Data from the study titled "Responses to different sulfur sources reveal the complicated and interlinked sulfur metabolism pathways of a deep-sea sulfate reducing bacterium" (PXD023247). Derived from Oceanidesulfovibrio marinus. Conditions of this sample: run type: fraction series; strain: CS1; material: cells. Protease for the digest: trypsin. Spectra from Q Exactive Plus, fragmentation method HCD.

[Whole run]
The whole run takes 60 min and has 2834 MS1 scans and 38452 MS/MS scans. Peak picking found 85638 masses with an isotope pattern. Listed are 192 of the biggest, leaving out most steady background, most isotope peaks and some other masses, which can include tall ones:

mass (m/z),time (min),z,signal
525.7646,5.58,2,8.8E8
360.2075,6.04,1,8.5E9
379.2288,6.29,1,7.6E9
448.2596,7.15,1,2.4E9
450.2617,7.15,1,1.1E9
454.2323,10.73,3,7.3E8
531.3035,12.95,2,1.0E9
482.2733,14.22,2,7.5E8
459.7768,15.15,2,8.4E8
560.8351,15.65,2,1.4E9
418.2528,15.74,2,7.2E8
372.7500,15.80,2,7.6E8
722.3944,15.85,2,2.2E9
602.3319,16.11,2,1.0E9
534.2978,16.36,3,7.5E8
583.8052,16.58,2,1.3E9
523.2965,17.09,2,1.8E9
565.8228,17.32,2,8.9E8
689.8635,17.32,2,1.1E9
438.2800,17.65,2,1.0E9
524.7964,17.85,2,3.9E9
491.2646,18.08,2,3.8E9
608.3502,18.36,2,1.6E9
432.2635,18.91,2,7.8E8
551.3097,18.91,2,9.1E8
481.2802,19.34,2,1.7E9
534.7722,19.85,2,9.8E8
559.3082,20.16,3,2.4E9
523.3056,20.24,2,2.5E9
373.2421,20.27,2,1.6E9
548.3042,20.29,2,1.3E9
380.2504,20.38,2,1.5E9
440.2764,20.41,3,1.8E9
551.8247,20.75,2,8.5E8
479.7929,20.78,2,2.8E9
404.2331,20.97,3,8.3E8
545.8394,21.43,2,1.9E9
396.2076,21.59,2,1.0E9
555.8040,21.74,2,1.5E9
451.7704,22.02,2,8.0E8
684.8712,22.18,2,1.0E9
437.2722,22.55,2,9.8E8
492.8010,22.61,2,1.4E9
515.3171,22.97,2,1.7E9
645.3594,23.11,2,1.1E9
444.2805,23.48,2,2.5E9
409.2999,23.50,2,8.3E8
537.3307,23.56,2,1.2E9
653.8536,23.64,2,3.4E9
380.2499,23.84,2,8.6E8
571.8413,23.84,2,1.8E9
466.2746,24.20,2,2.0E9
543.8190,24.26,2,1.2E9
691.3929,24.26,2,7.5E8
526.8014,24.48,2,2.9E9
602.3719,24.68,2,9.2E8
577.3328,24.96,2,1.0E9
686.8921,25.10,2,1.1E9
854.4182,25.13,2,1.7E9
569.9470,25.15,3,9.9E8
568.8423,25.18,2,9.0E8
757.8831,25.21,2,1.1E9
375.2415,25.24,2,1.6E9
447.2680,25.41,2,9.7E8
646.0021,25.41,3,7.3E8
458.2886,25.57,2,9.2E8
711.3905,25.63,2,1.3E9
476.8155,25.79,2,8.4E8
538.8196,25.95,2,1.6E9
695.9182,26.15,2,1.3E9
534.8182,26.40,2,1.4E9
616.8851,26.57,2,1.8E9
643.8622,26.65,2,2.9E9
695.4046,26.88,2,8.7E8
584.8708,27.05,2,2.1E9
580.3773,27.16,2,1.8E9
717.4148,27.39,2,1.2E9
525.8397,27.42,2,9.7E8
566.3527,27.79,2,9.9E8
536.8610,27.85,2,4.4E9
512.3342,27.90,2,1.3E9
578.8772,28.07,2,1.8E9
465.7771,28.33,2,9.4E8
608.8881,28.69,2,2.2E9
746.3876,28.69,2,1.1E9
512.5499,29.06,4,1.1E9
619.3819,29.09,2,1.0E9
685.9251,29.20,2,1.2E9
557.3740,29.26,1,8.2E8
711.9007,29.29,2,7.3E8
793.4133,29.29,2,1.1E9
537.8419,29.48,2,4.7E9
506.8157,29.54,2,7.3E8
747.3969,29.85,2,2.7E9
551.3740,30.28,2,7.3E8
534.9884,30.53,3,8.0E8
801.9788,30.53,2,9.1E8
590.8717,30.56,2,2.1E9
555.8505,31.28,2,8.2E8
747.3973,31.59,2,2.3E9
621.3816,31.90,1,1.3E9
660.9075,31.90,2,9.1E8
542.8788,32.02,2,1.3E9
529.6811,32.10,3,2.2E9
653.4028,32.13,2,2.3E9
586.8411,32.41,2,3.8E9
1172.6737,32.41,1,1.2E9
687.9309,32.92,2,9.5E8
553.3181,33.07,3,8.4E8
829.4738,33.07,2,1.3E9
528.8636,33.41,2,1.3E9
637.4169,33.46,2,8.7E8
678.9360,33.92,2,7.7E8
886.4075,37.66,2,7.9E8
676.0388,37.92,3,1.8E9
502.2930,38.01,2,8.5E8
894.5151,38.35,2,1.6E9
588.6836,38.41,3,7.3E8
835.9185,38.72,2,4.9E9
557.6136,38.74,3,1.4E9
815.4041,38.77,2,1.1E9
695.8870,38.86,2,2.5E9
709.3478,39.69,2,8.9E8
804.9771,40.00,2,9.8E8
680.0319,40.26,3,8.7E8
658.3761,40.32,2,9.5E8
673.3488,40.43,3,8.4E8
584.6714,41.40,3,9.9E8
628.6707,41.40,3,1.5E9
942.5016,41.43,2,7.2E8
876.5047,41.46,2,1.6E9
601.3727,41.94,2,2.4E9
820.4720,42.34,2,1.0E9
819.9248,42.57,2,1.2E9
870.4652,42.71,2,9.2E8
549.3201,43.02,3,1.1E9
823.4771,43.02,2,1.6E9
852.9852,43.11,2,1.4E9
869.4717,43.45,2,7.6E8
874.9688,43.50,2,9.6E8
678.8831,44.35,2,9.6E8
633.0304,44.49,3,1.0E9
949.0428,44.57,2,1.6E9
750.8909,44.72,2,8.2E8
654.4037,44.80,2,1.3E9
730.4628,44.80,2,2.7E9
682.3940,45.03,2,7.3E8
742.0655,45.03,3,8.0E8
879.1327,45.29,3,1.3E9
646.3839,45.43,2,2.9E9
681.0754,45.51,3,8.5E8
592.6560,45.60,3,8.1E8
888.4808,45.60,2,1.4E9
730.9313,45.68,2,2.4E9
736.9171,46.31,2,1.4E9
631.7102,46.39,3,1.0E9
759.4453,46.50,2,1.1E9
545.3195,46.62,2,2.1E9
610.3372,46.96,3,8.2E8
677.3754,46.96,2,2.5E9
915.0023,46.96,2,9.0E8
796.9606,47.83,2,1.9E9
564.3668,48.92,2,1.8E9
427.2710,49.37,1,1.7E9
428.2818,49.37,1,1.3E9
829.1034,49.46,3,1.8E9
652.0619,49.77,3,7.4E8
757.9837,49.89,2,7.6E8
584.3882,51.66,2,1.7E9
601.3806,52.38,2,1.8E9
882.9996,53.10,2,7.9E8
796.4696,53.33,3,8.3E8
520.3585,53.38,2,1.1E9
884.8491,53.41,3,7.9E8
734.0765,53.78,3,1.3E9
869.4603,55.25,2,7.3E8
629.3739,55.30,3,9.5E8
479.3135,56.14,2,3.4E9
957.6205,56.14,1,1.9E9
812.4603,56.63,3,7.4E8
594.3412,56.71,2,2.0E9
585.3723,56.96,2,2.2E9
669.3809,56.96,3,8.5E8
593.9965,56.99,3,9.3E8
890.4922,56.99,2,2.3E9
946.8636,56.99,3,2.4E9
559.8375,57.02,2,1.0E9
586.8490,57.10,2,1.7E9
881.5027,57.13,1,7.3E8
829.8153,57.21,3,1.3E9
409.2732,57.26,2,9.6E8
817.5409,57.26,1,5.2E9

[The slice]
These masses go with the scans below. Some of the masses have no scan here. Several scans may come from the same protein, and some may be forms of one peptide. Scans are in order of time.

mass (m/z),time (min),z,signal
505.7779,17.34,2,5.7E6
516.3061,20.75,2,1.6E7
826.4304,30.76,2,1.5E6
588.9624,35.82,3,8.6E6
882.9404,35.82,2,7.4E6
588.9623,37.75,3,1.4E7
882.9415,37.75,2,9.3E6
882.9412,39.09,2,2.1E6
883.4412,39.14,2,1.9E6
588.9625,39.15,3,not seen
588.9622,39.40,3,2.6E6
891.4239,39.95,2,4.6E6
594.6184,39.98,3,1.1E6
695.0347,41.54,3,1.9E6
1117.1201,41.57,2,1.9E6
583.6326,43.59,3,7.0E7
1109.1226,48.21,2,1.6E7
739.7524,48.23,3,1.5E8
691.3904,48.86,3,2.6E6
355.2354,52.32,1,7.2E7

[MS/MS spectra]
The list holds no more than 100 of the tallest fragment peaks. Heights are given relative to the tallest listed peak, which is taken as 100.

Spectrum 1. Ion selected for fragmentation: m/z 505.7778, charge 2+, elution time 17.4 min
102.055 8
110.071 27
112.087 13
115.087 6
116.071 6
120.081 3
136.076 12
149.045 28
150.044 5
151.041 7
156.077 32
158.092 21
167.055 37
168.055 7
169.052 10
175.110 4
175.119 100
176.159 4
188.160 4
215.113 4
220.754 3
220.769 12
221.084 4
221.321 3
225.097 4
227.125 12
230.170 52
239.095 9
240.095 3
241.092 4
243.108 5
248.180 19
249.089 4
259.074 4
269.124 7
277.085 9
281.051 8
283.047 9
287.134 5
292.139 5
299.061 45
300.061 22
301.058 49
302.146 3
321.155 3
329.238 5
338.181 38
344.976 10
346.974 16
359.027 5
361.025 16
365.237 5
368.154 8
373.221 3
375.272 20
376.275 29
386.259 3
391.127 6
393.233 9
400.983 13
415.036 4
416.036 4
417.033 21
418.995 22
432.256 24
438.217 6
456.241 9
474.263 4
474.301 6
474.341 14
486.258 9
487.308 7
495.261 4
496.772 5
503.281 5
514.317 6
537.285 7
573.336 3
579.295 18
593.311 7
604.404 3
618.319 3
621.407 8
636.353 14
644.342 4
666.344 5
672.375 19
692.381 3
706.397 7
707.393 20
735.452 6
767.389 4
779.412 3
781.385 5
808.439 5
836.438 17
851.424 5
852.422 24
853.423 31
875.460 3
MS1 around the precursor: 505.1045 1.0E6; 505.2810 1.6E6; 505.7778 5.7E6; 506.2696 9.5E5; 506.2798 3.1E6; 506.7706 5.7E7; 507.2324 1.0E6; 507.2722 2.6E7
Leading candidate: [TMT6plex]-YADLSGR
Confidence in the match: 85%
Also possible: anything else (15%)
Source protein: Lipoprotein (DQK91_13625, A0A6P1ZEJ6)
Assignments: y1 +R at 175.119, y4 +LSG at 432.256, y6 +AD at 618.319, b1 +[TMT6plex]-Y at 393.233, b3 +AD at 579.295, b4 +L at 692.381, b5 +S at 779.412, b6 +G at 836.438, y1-NH3 at 158.092, y2-NH3 at 215.113, y3-NH3 at 302.146, a1 at 365.237, a6 at 808.439, precursor-H2O++ at 496.772, immonium R-NH3 at 112.087, immonium Y at 136.076, tag ion at 230.170

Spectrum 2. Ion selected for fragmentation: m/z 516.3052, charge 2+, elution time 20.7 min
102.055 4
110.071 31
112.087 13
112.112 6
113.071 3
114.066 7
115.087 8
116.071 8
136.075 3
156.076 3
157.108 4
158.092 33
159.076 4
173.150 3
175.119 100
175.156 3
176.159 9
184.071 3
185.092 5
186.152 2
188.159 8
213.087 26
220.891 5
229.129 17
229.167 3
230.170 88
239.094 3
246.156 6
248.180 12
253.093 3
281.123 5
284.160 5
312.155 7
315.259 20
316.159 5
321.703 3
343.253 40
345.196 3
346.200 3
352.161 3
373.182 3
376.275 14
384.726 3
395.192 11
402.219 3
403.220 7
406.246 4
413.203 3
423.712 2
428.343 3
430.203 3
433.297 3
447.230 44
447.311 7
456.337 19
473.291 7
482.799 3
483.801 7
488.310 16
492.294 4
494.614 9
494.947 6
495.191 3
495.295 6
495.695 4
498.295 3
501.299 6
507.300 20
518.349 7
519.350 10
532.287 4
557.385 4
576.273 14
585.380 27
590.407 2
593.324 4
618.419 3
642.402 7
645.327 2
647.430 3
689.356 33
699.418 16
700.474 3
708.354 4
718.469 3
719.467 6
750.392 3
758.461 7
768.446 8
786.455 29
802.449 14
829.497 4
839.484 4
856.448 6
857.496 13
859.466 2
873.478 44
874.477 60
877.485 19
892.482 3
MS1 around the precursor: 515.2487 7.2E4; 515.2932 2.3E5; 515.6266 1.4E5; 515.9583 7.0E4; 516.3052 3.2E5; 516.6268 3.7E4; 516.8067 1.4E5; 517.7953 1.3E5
Leading candidate: [TMT6plex]-LLEGGSAR
Confidence in the match: 99%
Source protein: FAD-binding FR-type domain-containing protein (E8L03_00745, A0ABX6NAA9)
Assignments: y1 +R at 175.119, y2 +A at 246.156, y5 +GGS at 447.230, y6 +E at 576.273, y7 +L at 689.356, b1 +[TMT6plex]-L at 343.253, b2 +L at 456.337, b3 +E at 585.380, b4 +G at 642.402, b5 +G at 699.418, b6 +S at 786.455, b7 +A at 857.496, y1-H2O at 157.108, y1-NH3 at 158.092, y2-NH3 at 229.129, y3-NH3 at 316.159, y4-NH3 at 373.182, y5-NH3 at 430.203, b6-H2O at 768.446, b7-H2O at 839.484, a1 at 315.259, a2 at 428.343, a3 at 557.385, a6 at 758.461, a7 at 829.497, precursor-H2O++ at 507.300, int. SA at 159.076, immonium E at 102.055, immonium R-NH3 at 112.087, tag ion at 230.170

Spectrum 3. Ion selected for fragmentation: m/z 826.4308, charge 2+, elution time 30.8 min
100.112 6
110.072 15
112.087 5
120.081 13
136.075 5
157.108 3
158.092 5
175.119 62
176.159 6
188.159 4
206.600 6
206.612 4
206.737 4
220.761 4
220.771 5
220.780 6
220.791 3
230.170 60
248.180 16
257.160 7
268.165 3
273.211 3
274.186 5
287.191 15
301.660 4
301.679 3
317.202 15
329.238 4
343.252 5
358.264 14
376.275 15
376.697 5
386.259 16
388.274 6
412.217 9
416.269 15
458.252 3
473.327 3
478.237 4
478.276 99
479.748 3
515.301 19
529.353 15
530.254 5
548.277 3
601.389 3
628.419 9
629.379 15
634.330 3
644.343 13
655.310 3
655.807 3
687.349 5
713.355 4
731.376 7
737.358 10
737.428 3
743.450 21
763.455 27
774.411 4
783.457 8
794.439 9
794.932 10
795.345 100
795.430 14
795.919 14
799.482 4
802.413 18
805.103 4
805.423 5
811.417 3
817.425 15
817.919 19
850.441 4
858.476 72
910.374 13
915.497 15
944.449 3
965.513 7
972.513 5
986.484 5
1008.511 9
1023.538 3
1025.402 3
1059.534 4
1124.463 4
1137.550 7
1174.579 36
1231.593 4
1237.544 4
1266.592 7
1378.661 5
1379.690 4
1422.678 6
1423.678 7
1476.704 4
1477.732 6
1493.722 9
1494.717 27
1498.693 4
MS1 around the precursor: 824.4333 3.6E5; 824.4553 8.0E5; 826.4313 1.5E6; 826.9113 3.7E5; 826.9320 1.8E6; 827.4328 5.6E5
Leading candidate: [TMT6plex]-GVEESAIGSDGFVR
Confidence in the match: 99%
Source protein: Lipoprotein (DQK91_13625, A0A6P1ZEJ6)
Assignments: y1 +R at 175.119, y2 +V at 274.186, y4 +GF at 478.276, y7 +GSD at 737.358, y8 +I at 850.441, y10 +SA at 1008.511, y11 +E at 1137.550, y12 +E at 1266.592, b1 +[TMT6plex]-G at 287.191, b2 +V at 386.259, b3 +E at 515.301, b4 +E at 644.343, b5 +S at 731.376, b6 +A at 802.413, b7 +I at 915.497, b8 +G at 972.513, b10 +SD at 1174.579, b11 +G at 1231.593, b12 +F at 1378.661, b13 +V at 1477.732, y1-H2O at 157.108, y1-NH3 at 158.092, y2-NH3 at 257.160, a2 at 358.264, precursor-H2O++ at 817.425, precursor-NH3++ at 817.919, immonium R-NH3 at 112.087, immonium F at 120.081, tag ion at 230.170

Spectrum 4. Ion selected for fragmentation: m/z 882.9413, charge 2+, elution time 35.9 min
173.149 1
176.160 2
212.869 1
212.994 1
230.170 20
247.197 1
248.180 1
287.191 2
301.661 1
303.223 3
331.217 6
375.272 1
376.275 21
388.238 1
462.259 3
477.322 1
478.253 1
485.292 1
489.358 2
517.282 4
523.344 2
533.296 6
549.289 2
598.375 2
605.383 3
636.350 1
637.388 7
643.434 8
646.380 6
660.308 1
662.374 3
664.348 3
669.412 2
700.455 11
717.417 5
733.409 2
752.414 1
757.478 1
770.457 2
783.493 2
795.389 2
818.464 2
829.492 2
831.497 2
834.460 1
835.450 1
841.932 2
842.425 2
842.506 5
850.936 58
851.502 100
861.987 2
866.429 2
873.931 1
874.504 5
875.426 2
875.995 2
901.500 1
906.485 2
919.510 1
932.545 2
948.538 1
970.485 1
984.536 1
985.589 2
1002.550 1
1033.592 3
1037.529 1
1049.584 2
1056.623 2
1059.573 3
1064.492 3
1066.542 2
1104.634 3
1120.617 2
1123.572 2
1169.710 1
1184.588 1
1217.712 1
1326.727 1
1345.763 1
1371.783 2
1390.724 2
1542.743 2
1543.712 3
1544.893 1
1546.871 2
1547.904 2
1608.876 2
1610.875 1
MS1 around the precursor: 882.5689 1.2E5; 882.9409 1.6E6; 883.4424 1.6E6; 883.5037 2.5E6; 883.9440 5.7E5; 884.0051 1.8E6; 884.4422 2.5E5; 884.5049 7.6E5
Leading candidate: [TMT6plex]-GTEFMAM[Oxidation]DNFK[TMT6plex]
Confidence in the match: 90%
Source protein: Lipoprotein (DQK91_13625, A0A6P1ZEJ6)
Assignments: y1 +K[TMT6plex] at 376.275, y2 +F at 523.344, y3 +N at 637.388, y4 +D at 752.414, y6 +AM[Oxidation] at 970.485, b1 +[TMT6plex]-G at 287.191, b2 +T at 388.238, b3 +E at 517.282, b4 +F at 664.348, b5 +M at 795.389, b6 +A at 866.429, y5-CH4SO at 835.450, y6-CH4SO at 906.485, y7-CH4SO at 1037.529, y8-CH4SO at 1184.588, b8-CH4SO at 1064.492, a4 at 636.350, precursor-CH4SO++ at 850.936, precursor-H2O++ at 873.931, tag ion at 230.170

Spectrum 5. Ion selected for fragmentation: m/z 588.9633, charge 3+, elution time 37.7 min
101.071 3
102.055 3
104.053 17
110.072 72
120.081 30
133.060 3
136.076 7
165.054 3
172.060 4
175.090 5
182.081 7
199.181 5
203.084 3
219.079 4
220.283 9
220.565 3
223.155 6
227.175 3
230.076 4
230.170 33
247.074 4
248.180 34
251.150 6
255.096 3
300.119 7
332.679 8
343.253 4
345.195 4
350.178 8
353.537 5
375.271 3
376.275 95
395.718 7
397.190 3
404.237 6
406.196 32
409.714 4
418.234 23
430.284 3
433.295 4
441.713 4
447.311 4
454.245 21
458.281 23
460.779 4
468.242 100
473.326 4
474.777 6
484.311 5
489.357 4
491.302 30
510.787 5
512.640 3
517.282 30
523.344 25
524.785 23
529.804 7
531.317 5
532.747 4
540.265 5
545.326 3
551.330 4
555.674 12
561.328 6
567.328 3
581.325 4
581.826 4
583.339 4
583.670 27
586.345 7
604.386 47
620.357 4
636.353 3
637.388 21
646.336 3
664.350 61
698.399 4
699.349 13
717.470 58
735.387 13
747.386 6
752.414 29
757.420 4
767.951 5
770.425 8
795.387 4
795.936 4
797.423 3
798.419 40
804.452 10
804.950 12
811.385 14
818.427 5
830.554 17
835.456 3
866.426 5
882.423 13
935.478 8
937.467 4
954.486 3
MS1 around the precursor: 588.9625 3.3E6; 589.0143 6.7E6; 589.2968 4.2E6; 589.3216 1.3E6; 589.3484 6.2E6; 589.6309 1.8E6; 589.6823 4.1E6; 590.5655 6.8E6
Same neutral mass as scan 4, at another charge, but 2 min later. A modification may sit on another residue here, which would move the fragments between the two sites. The peaks in common include scan 4's b3, b4, y1, y2, y3 and y4.
Leading candidate: [TMT6plex]-GTEFM[Oxidation]AMDNFK[TMT6plex]
Confidence in the match: 99%
Source protein: Lipoprotein (DQK91_13625, A0A6P1ZEJ6)
Assignments: y1 +K[TMT6plex] at 376.275, y2 +F at 523.344, y3 +N at 637.388, y4 +D at 752.414, y6 +AM at 954.486, b3 +[TMT6plex]-GTE at 517.282, b4 +F at 664.350, b5 +M[Oxidation] at 811.385, b6 +A at 882.423, y3-NH3 at 620.357, y4-NH3 at 735.387, y5-NH3 at 866.426, y6-NH3 at 937.467, b4-H2O at 646.336, b5-CH4SO at 747.386, b6-CH4SO at 818.427, a4 at 636.353, immonium E at 102.055, immonium M at 104.053, immonium F at 120.081, tag ion at 230.170

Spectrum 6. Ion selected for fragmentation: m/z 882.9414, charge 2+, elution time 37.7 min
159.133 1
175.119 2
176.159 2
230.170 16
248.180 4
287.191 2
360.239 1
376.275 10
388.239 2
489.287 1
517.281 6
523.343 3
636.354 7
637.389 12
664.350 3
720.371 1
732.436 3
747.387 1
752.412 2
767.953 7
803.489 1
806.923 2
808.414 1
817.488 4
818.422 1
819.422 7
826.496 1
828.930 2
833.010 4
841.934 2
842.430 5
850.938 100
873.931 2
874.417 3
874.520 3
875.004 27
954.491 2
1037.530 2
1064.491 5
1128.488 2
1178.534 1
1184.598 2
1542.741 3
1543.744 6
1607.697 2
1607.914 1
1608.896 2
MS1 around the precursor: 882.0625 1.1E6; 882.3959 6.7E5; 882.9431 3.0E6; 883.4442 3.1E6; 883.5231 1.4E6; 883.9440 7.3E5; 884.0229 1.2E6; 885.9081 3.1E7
Same neutral mass as scan 5, at another charge and at about the same time. Shared peaks include scan 5's b3, b4, y1, y2, y3, y4 and y6.
Leading candidate: [TMT6plex]-GTEFM[Oxidation]AMDNFK[TMT6plex]
Confidence in the match: 98%
Source protein: Lipoprotein (DQK91_13625, A0A6P1ZEJ6)
Assignments: y1 +K[TMT6plex] at 376.275, y2 +F at 523.343, y3 +N at 637.389, y4 +D at 752.412, y6 +AM at 954.491, b1 +[TMT6plex]-G at 287.191, b2 +T at 388.239, b3 +E at 517.281, b4 +F at 664.350, b8 at 1128.488, y7-CH4SO at 1037.530, y8-CH4SO at 1184.598, b5-CH4SO at 747.387, b6-CH4SO at 818.422, b8-CH4SO at 1064.491, b9-CH4SO at 1178.534, a3 at 489.287, a4 at 636.354, precursor-CH4SO++ at 850.938, precursor-H2O++ at 873.931, precursor-NH3++ at 874.417, tag ion at 230.170

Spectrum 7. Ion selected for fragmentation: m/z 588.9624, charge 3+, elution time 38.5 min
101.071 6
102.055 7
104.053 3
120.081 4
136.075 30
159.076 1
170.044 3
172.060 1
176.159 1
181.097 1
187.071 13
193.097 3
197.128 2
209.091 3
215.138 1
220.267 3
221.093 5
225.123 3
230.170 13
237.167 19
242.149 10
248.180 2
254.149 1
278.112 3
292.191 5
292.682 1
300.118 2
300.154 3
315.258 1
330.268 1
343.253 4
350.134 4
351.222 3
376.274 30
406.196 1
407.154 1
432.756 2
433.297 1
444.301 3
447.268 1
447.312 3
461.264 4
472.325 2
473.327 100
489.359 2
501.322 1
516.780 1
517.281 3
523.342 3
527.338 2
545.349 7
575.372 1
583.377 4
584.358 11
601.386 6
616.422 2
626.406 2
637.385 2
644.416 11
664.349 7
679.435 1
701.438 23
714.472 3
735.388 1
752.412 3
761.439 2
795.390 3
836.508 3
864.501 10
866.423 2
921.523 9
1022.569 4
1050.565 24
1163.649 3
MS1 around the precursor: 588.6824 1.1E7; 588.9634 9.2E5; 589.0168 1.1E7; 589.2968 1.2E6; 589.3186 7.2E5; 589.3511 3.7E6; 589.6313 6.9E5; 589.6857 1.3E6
The same neutral mass as scan 4, at another charge, but 3 min later. Recurring here: that scan's b3, b4, b5, b6, y1, y2, y3 and y4.
Leading candidate: [TMT6plex]-GTEFMAM[Oxidation]DNFK[TMT6plex]
Confidence in the match: 85%
Also possible: anything else (15%)
Source protein: Lipoprotein (DQK91_13625, A0A6P1ZEJ6)
Assignments: y1 +K[TMT6plex] at 376.274, y2 +F at 523.342, y3 +N at 637.385, y4 +D at 752.412, b3 +[TMT6plex]-GTE at 517.281, b4 +F at 664.349, b5 +M at 795.390, b6 +A at 866.423, y4-NH3 at 735.388, immonium E at 102.055, immonium M at 104.053, immonium F at 120.081, tag ion at 230.170
Probably mixed in: [TMT6plex]-LTTVGYGELQPK[TMT6plex], charge 3, m/z 588.68; its peaks: b2 at 444.301, y2 at 473.327, b3 at 545.349, y3 at 601.386, b4 at 644.416, b5 at 701.438, y4 at 714.472, b6 at 864.501, b7 at 921.523, b8 at 1050.565, b9 at 1163.649

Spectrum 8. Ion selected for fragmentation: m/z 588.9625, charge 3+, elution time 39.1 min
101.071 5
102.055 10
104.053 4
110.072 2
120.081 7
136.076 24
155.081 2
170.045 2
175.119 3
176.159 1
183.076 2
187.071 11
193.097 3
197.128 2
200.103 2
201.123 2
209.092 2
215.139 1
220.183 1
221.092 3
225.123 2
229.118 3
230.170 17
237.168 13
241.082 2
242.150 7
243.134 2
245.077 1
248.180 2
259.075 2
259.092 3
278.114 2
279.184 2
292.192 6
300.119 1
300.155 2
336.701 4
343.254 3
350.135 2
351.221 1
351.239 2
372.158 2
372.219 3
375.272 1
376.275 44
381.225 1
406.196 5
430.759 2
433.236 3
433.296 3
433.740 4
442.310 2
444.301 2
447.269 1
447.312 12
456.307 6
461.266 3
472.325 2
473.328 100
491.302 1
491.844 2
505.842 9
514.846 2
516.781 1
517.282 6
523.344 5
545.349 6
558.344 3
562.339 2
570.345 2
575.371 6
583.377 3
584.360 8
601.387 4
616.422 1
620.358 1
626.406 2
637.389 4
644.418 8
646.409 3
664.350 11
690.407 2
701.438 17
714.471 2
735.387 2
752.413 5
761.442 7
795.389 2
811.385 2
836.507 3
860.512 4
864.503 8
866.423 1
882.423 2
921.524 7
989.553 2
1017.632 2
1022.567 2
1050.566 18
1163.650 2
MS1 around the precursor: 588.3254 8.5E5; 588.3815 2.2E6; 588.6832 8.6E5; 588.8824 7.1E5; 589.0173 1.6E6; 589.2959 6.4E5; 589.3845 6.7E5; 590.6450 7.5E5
The same precursor as scan 7. A modification may sit on another residue here, which would move the fragments between the two sites. Shared peaks include scan 7's b3, b4, y1, y2, y3 and y4.
Leading candidate: [TMT6plex]-GTEFM[Oxidation]AMDNFK[TMT6plex]
Confidence in the match: 95%
Source protein: Lipoprotein (DQK91_13625, A0A6P1ZEJ6)
Assignments: y1 +K[TMT6plex] at 376.275, y2 +F at 523.344, y3 +N at 637.389, y4 +D at 752.413, b3 +[TMT6plex]-GTE at 517.282, b4 +F at 664.350, b5 +M[Oxidation] at 811.385, b6 +A at 882.423, y3-NH3 at 620.358, y4-NH3 at 735.387, y5-NH3 at 866.423, immonium E at 102.055, immonium M at 104.053, immonium F at 120.081, tag ion at 230.170
Probably mixed in: [TMT6plex]-LTTVGYGELQPK[TMT6plex], charge 3, m/z 588.68; its peaks: b2 at 444.301, y2 at 473.328, b3 at 545.349, y3 at 601.387, b4 at 644.418, b5 at 701.438, y4 at 714.471, b6 at 864.503, b7 at 921.524, b8 at 1050.566, b9 at 1163.650

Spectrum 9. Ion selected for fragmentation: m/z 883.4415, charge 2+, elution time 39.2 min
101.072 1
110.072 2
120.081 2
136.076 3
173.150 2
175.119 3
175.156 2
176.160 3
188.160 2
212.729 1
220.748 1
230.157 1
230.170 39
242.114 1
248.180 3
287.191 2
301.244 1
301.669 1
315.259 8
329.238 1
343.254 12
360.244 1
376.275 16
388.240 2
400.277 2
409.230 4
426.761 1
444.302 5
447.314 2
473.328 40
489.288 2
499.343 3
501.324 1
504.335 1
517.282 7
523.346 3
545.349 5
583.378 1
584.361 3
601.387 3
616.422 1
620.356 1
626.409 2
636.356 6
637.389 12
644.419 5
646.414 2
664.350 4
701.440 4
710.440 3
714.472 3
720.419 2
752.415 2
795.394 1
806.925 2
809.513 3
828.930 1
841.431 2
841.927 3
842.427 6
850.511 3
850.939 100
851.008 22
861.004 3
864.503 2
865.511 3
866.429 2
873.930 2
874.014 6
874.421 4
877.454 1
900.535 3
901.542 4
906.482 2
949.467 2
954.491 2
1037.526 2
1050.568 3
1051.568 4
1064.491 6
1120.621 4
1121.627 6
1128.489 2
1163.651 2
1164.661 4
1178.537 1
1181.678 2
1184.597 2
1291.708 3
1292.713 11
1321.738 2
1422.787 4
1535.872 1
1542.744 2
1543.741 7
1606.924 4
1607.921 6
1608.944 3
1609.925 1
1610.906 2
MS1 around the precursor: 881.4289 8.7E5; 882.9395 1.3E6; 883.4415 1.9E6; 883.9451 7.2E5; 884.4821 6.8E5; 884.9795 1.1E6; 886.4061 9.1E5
Leading candidate: [TMT6plex]-GTEFMAM[Oxidation]DNFK[TMT6plex] via the M+1 peak
Confidence in the match: 50%
Also possible: [TMT6plex]-GTEFM[Oxidation]AMDNFK[TMT6plex] via the M+1 peak (35%)
Source protein: Lipoprotein (DQK91_13625, A0A6P1ZEJ6)
Assignments for the leading candidate: y1 +K[TMT6plex] at 376.275, y2 +F at 523.346, y3 +N at 637.389, y4 +D at 752.415, b1 +[TMT6plex]-G at 287.191, b2 +T at 388.240, b3 +E at 517.282, b4 +F at 664.350, b5 +M at 795.394, b6 +A at 866.429, b8 +M[Oxidation]D at 1128.489, y3-NH3 at 620.356, y6-CH4SO at 906.482, y7-CH4SO at 1037.526, y8-CH4SO at 1184.597, b7-CH4SO at 949.467, b8-CH4SO at 1064.491, b9-CH4SO at 1178.537, a2 at 360.244, a3 at 489.288, a4 at 636.356, precursor-CH4SO++ at 850.939, precursor-H2O++ at 873.930, precursor-NH3++ at 874.421, immonium F at 120.081, tag ion at 230.170

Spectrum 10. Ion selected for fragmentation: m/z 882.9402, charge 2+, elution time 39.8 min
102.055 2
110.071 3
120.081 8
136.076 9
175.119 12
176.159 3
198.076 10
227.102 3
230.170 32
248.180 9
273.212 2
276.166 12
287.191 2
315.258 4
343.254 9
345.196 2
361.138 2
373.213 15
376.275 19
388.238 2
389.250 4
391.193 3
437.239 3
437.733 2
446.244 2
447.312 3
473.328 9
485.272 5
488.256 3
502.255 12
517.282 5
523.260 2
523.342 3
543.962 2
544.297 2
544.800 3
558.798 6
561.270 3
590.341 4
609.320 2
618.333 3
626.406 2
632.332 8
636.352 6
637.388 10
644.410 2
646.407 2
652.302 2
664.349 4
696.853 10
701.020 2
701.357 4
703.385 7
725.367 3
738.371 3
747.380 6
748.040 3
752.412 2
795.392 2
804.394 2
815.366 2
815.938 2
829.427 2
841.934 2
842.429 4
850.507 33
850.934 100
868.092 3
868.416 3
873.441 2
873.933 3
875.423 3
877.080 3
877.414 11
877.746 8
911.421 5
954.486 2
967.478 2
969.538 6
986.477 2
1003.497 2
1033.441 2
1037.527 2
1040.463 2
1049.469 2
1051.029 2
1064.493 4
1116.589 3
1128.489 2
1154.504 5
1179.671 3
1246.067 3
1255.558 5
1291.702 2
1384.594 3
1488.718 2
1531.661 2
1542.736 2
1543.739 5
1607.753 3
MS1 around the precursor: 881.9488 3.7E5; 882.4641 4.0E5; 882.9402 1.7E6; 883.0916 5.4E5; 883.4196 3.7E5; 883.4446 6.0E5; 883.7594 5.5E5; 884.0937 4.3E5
Same neutral mass as scan 8, in a different charge state. Recurring here: that scan's b3, b4, y1, y2, y3 and y4.
Leading candidate: [TMT6plex]-GTEFM[Oxidation]AMDNFK[TMT6plex]
Confidence in the match: 60%
Also possible: [TMT6plex]-GTEFMAM[Oxidation]DNFK[TMT6plex] (30%)
Source protein: Lipoprotein (DQK91_13625, A0A6P1ZEJ6)
Assignments for the leading candidate: y1 +K[TMT6plex] at 376.275, y2 +F at 523.342, y3 +N at 637.388, y4 +D at 752.412, y6 +AM at 954.486, b1 +[TMT6plex]-G at 287.191, b2 +T at 388.238, b3 +E at 517.282, b4 +F at 664.349, b8 at 1128.489, y7-CH4SO at 1037.527, b8-CH4SO at 1064.493, a4 at 636.352, precursor-CH4SO++ at 850.934, precursor-H2O++ at 873.933, immonium E at 102.055, immonium F at 120.081, tag ion at 230.170

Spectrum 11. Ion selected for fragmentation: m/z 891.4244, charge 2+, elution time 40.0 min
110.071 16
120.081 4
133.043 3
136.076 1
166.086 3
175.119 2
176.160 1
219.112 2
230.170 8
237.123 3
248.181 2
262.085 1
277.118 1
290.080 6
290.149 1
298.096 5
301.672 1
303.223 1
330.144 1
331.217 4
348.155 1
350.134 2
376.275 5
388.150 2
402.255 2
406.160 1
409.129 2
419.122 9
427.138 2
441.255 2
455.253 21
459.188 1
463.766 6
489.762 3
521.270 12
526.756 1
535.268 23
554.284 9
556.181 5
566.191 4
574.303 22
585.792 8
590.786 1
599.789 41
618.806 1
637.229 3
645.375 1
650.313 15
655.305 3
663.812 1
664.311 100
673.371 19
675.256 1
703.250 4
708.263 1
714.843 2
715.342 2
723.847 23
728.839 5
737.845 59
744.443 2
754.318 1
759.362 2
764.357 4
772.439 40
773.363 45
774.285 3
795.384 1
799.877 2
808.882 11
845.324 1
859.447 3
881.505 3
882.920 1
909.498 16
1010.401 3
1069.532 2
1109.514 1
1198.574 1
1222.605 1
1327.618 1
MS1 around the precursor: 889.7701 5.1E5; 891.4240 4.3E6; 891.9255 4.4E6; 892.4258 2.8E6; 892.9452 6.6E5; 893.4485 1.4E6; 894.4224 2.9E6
Leading candidate: [TMT6plex]-TAGDVVHC[Carbamidomethyl]EEFAAF
Confidence in the match: 99%
Source protein: FAD-binding FR-type domain-containing protein (E8L03_00745, A0ABX6NAA9)
Assignments: y1 +F at 166.086, y2 +A at 237.123, y8 at 1010.401, b1 +[TMT6plex]-T at 331.217, b2 +A at 402.255, b4 +GD at 574.303, b5 +V at 673.371, b6 +V at 772.439, b7 +H at 909.498, b7++ at 455.253, b8 +C[Carbamidomethyl] at 1069.532, b8++ at 535.268, b9 +E at 1198.574, b9++ at 599.789, b10 +E at 1327.618, b10++ at 664.311, b11++ +F at 737.845, b12++ +A at 773.363, b13++ +A at 808.882, y2-H2O at 219.112, y3-H2O at 290.149, b9-H2O++ at 590.786, b10-H2O++ at 655.305, b11-H2O++ at 728.839, b12-H2O++ at 764.357, b13-H2O++ at 799.877, a1 at 303.223, a5 at 645.375, a6 at 744.443, a7 at 881.505, int. C[Carbamidomethyl]E-CO at 262.085, int. EF at 277.118, int. C[Carbamidomethyl]E at 290.080, int. HC[Carbamidomethyl] at 298.096, int. EFA-H2O at 330.144, int. EFA at 348.155, int. EEF-H2O at 388.150, int. EEF at 406.160, int. HC[Carbamidomethyl]E-H2O at 409.129, int. C[Carbamidomethyl]EE at 419.122, int. HC[Carbamidomethyl]E at 427.138, int. HC[Carbamidomethyl]EE at 556.181, int. C[Carbamidomethyl]EEF at 566.191, immonium H at 110.071, immonium F at 120.081, immonium C(cam) at 133.043, tag ion at 230.170

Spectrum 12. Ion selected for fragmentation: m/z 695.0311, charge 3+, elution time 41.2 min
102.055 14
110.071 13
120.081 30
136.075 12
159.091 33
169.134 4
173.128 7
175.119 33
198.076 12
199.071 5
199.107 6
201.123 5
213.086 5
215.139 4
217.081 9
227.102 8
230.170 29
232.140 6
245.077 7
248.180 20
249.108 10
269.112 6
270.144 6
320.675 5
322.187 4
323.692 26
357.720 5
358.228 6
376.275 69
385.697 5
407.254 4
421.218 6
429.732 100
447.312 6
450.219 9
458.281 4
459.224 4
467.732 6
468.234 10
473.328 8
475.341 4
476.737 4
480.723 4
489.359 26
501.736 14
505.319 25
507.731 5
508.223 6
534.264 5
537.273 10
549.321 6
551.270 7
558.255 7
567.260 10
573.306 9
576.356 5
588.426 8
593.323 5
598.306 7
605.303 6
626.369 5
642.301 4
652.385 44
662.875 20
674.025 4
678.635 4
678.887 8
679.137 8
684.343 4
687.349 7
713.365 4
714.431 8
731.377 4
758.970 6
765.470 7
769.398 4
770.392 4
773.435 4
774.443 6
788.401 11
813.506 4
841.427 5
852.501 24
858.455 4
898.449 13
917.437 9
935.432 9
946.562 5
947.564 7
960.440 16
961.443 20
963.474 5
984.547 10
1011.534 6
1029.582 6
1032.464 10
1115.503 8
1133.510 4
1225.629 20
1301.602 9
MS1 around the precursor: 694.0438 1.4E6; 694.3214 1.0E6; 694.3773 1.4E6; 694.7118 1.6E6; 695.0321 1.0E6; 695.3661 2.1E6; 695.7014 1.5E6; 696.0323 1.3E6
Leading candidate: [TMT6plex]-QFTYEIVDPDRAPFR
Confidence in the match: 99%
Source protein: ABC-type uncharacterized transport system domain-containing protein (E8L03_16260, A0ABX6NJS9)
Assignments: y1 +R at 175.119, y2 +F at 322.187, y5++ +RAP at 323.692, y7 +PD at 858.455, y7++ at 429.732, y10++ +IVD at 593.323, b1 +[TMT6plex]-Q at 358.228, b5 at 898.449, b6 +I at 1011.534, b8 +VD at 1225.629, y7-NH3 at 841.427, y7-NH3++ at 421.218, b11-H2O++ at 788.401, int. PDRAP at 537.273, int. PDRAPF at 684.343, immonium E at 102.055, immonium F at 120.081, immonium Y at 136.075, tag ion at 230.170
Probably mixed in: [TMT6plex]-LDDGTM[Oxidation]GWPEEAPFDR, charge 3, m/z 694.32; its peaks: b2 at 458.281, y4 at 534.264, b3 at 573.306, y5 at 605.303, b5 at 731.377, b7 at 935.432, y8 at 960.440

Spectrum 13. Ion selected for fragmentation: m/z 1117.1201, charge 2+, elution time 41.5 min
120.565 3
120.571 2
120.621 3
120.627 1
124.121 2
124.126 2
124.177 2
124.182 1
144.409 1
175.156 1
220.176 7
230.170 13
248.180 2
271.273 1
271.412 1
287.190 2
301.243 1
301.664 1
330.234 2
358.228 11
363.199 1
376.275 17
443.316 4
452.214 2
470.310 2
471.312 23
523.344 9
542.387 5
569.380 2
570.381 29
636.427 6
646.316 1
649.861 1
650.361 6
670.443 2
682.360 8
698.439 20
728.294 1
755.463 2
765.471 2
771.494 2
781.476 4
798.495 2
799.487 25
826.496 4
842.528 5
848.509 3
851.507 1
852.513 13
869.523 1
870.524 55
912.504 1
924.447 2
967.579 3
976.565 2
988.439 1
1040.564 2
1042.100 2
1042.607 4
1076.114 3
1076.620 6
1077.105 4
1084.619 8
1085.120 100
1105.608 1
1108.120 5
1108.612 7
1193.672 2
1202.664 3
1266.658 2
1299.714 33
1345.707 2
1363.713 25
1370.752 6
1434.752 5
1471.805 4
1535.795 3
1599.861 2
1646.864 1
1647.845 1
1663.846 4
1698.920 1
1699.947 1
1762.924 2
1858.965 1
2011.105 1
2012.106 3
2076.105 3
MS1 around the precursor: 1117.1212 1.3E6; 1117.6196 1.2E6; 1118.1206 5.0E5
Leading candidate: [TMT6plex]-GALVQTAPPEQM[Oxidation]ELFK[TMT6plex]
Confidence in the match: 99%
Source protein: Lipoprotein (DQK91_13625, A0A6P1ZEJ6)
Assignments: y1 +K[TMT6plex] at 376.275, y2 +F at 523.344, y3 +L at 636.427, y4 +E at 765.471, y5 +M[Oxidation] at 912.504, y6 +Q at 1040.564, y8 +PE at 1266.658, y9 +P at 1363.713, y9++ at 682.360, y10 +A at 1434.752, y11 +T at 1535.795, y12 +Q at 1663.846, y13 +V at 1762.924, b1 +[TMT6plex]-G at 287.190, b2 +A at 358.228, b3 +L at 471.312, b4 +V at 570.381, b5 +Q at 698.439, b6 +T at 799.487, b7 +A at 870.524, b8 +P at 967.579, b10 +PE at 1193.672, y5-CH4SO at 848.509, y6-CH4SO at 976.565, y7-CH4SO at 1105.608, y8-CH4SO at 1202.664, y9-CH4SO at 1299.714, y9-H2O at 1345.707, y9-CH4SO++ at 650.361, y10-CH4SO at 1370.752, y11-CH4SO at 1471.805, y12-CH4SO at 1599.861, y13-CH4SO at 1698.920, y14-NH3 at 1858.965, b6-H2O at 781.476, b7-H2O at 852.513, a2 at 330.234, a3 at 443.316, a4 at 542.387, a5 at 670.443, a6 at 771.494, a7 at 842.528, precursor-CH4SO++ at 1085.120, precursor-H2O++ at 1108.120, precursor-NH3++ at 1108.612, int. PPEQ at 452.214, int. PPEQM[Oxidation]E at 728.294, tag ion at 230.170

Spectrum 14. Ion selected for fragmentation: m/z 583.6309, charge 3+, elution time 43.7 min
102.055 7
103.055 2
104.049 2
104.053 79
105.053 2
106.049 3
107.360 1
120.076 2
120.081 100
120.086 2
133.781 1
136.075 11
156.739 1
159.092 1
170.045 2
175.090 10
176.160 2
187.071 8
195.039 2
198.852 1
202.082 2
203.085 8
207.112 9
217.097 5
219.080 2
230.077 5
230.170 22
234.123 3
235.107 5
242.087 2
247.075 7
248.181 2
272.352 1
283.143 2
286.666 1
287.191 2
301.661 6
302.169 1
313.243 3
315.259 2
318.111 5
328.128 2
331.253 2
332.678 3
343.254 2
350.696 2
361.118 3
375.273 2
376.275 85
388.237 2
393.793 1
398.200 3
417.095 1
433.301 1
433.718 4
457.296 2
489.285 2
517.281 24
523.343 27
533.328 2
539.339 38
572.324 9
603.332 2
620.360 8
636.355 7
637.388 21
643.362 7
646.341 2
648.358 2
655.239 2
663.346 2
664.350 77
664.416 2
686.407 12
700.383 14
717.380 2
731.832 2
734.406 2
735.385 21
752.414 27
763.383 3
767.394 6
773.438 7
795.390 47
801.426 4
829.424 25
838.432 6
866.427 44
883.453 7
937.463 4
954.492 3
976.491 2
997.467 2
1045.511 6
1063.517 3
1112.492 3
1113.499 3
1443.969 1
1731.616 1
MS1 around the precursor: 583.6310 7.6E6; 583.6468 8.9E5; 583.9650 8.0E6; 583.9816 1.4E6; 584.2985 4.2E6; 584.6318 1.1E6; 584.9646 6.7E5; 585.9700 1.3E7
Against scan 7, the neutral mass is about 15.99 Da lighter. The peaks in common include that scan's b3, b4, b5, b6, y1, y2, y3 and y4.
Leading candidate: [TMT6plex]-GTEFMAMDNFK[TMT6plex]
Confidence in the match: 99%
Source protein: Lipoprotein (DQK91_13625, A0A6P1ZEJ6)
Assignments: y1 +K[TMT6plex] at 376.275, y2 +F at 523.343, y3 +N at 637.388, y4 +D at 752.414, y5 +M at 883.453, y6 +A at 954.492, b1 +[TMT6plex]-G at 287.191, b2 +T at 388.237, b3 +E at 517.281, b4 +F at 664.350, b5 +M at 795.390, b6 +A at 866.427, b7 +M at 997.467, b8 +D at 1112.492, y3-NH3 at 620.360, y4-H2O at 734.406, y4-NH3 at 735.385, y5-NH3++ at 433.718, y6-NH3 at 937.463, b4-H2O at 646.341, a3 at 489.285, a4 at 636.355, a5 at 767.394, a6 at 838.432, int. MA-CO at 175.090, int. DN-CO at 202.082, int. MA at 203.085, int. MD-CO at 219.080, int. DN at 230.077, int. MD at 247.075, int. AMD at 318.111, int. MDN at 361.118, immonium E at 102.055, immonium M at 104.053, immonium F at 120.081, tag ion at 230.170, b8 isotope at 1113.499
Probably mixed in: [TMT6plex]-INDAGEFSFYK[TMT6plex], charge 3, m/z 583.65; its peaks: b2 at 457.296, y2 at 539.339, b3 at 572.324, b4 at 643.362, y3 at 686.407, b5 at 700.383, y4 at 773.438, b6 at 829.424, b7 at 976.491, b8 at 1063.517

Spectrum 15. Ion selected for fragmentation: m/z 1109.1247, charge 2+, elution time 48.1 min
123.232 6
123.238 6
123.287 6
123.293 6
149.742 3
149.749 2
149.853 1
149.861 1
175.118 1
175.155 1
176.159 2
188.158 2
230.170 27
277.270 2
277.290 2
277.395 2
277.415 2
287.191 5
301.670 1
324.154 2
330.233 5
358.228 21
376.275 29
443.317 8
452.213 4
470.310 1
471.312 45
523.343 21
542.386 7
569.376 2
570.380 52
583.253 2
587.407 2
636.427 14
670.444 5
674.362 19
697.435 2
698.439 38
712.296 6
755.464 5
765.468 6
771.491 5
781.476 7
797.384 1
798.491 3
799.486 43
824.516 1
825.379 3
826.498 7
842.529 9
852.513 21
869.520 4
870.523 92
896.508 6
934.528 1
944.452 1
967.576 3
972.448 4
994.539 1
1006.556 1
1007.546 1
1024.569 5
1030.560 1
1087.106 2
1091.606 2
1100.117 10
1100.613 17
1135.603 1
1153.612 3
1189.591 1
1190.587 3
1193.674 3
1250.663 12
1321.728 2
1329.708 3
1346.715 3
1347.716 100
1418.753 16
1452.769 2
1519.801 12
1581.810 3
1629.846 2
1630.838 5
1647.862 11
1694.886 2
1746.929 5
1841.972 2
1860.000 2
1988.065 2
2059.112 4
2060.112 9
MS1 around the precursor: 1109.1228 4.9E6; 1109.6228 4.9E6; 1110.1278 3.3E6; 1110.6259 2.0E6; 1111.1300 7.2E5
Against scan 13, this peptide measures about 15.99 Da lighter. Recurring here: that scan's b6, b7, b8, b10, y1, y2, y3 and y4. Moved by the same mass, divided by the ion's charge: scan 13's y5 to 896.508, y6 to 1024.569, y8 to 1250.663, y9 to 1347.716, y9++ to 674.362.
Leading candidate: [TMT6plex]-GALVQTAPPEQMELFK[TMT6plex]
Confidence in the match: 99%
Source protein: Lipoprotein (DQK91_13625, A0A6P1ZEJ6)
Assignments: y1 +K[TMT6plex] at 376.275, y2 +F at 523.343, y3 +L at 636.427, y4 +E at 765.468, y5 +M at 896.508, y6 +Q at 1024.569, y7 +E at 1153.612, y8 +P at 1250.663, y9 +P at 1347.716, y9++ at 674.362, y10 +A at 1418.753, y11 +T at 1519.801, y12 +Q at 1647.862, y13 +V at 1746.929, y14 +L at 1860.000, b1 +[TMT6plex]-G at 287.191, b2 +A at 358.228, b3 +L at 471.312, b4 +V at 570.380, b5 +Q at 698.439, b6 +T at 799.486, b7 +A at 870.523, b8 +P at 967.576, b10 +PE at 1193.674, b11 +Q at 1321.728, b12 +M at 1452.769, b13 +E at 1581.810, b14 +L at 1694.886, b15 +F at 1841.972, y6-H2O at 1006.556, y6-NH3 at 1007.546, y7-H2O at 1135.603, y9-H2O at 1329.708, y12-H2O at 1629.846, y12-NH3 at 1630.838, b6-H2O at 781.476, b7-H2O at 852.513, a2 at 330.233, a3 at 443.317, a4 at 542.386, a5 at 670.444, a6 at 771.491, a7 at 842.529, precursor-H2O++ at 1100.117, precursor-NH3++ at 1100.613, int. PPE at 324.154, int. PPEQ at 452.213, int. PPEQM at 583.253, int. PPEQME at 712.296, tag ion at 230.170

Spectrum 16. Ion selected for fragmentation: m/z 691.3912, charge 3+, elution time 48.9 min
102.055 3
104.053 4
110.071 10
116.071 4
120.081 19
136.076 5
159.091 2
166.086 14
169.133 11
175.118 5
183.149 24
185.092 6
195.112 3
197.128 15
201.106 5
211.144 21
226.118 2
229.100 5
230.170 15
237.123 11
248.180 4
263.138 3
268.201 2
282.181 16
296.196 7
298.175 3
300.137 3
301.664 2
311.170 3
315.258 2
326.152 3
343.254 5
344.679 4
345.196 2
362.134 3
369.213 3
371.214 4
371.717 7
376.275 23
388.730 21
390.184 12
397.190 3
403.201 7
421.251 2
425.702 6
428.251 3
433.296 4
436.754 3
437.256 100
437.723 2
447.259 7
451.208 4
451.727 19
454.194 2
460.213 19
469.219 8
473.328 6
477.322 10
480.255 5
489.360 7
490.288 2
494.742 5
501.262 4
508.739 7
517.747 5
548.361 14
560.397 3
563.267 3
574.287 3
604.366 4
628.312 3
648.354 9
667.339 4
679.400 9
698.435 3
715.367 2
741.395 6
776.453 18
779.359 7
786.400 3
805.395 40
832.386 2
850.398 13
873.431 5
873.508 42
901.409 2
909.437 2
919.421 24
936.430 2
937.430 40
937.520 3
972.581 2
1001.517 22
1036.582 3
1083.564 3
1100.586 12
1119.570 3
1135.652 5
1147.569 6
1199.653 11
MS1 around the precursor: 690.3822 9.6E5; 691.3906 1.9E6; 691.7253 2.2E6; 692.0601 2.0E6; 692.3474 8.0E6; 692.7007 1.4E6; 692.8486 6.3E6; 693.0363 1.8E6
Leading candidate: [TMT6plex]-AM[Oxidation]DELPVVVPPMATK[TMT6plex]
Confidence in the match: 99%
Source protein: DUF3124 domain-containing protein (E8L03_05110, A0ABX6NDC5)
Assignments: y1 +K[TMT6plex] at 376.275, y2 +T at 477.322, y3 +A at 548.361, y4 +M at 679.400, y5 +P at 776.453, y5++ at 388.730, y6 +P at 873.508, y6++ at 437.256, y7 +V at 972.581, b3 +[TMT6plex]-AM[Oxidation]D at 563.267, b5 +EL at 805.395, b7 +PV at 1001.517, b8 +V at 1100.586, b9 +V at 1199.653, y6-H2O++ at 428.251, b4-CH4SO at 628.312, b5-CH4SO at 741.395, b7-CH4SO at 937.520, b9-CH4SO at 1135.652, precursor++ at 1036.582, int. PVV at 296.196, int. PMA at 300.137, int. PPM at 326.152, int. PPMA at 397.190, immonium E at 102.055, immonium M at 104.053, tag ion at 230.170

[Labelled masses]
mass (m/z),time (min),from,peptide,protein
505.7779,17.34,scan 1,[TMT6plex]-YADLSGR,Lipoprotein (A0A6P1ZEJ6)
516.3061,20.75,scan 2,[TMT6plex]-LLEGGSAR,FAD-binding FR-type domain-containing protein (A0ABX6NAA9)
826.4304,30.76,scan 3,[TMT6plex]-GVEESAIGSDGFVR,Lipoprotein (A0A6P1ZEJ6)
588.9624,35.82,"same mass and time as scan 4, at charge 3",[TMT6plex]-GTEFMAM[Oxidation]DNFK[TMT6plex],Lipoprotein (A0A6P1ZEJ6)
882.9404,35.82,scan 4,[TMT6plex]-GTEFMAM[Oxidation]DNFK[TMT6plex],Lipoprotein (A0A6P1ZEJ6)
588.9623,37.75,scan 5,[TMT6plex]-GTEFM[Oxidation]AMDNFK[TMT6plex],Lipoprotein (A0A6P1ZEJ6)
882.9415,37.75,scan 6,[TMT6plex]-GTEFM[Oxidation]AMDNFK[TMT6plex],Lipoprotein (A0A6P1ZEJ6)
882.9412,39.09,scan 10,[TMT6plex]-GTEFM[Oxidation]AMDNFK[TMT6plex] (site uncertain),Lipoprotein (A0A6P1ZEJ6)
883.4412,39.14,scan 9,[TMT6plex]-GTEFMAM[Oxidation]DNFK[TMT6plex] via the M+1 peak (site uncertain),Lipoprotein (A0A6P1ZEJ6)
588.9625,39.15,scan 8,[TMT6plex]-GTEFM[Oxidation]AMDNFK[TMT6plex],Lipoprotein (A0A6P1ZEJ6)
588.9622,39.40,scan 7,[TMT6plex]-GTEFMAM[Oxidation]DNFK[TMT6plex],Lipoprotein (A0A6P1ZEJ6)
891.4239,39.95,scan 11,[TMT6plex]-TAGDVVHC[Carbamidomethyl]EEFAAF,FAD-binding FR-type domain-containing protein (A0ABX6NAA9)
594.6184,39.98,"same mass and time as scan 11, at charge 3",[TMT6plex]-TAGDVVHC[Carbamidomethyl]EEFAAF,FAD-binding FR-type domain-containing protein (A0ABX6NAA9)
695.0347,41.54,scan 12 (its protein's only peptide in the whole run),[TMT6plex]-QFTYEIVDPDRAPFR,ABC-type uncharacterized transport system domain-containing protein (A0ABX6NJS9) (rests on one peptide)
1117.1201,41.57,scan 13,[TMT6plex]-GALVQTAPPEQM[Oxidation]ELFK[TMT6plex],Lipoprotein (A0A6P1ZEJ6)
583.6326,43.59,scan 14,[TMT6plex]-GTEFMAMDNFK[TMT6plex],Lipoprotein (A0A6P1ZEJ6)
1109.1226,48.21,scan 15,[TMT6plex]-GALVQTAPPEQMELFK[TMT6plex],Lipoprotein (A0A6P1ZEJ6)
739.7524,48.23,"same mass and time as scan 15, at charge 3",[TMT6plex]-GALVQTAPPEQMELFK[TMT6plex],Lipoprotein (A0A6P1ZEJ6)
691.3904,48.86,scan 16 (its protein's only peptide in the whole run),[TMT6plex]-AM[Oxidation]DELPVVVPPMATK[TMT6plex],DUF3124 domain-containing protein (A0ABX6NDC5) (rests on one peptide)
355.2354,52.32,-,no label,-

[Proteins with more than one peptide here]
- Scans 1, 3, 4, 5, 6, 7, 8, 9, 10, 13, 14 and 15: 4 peptides of Lipoprotein (DQK91_13625, A0A6P1ZEJ6). These scans cover residues 32-47, 146-159 and 191-208 of its 214 residues.
- Scans 2 and 11: 2 peptides of FAD-binding FR-type domain-containing protein (E8L03_00745, A0ABX6NAA9). These scans cover residues 42-49 and 368-381 of its 471 residues.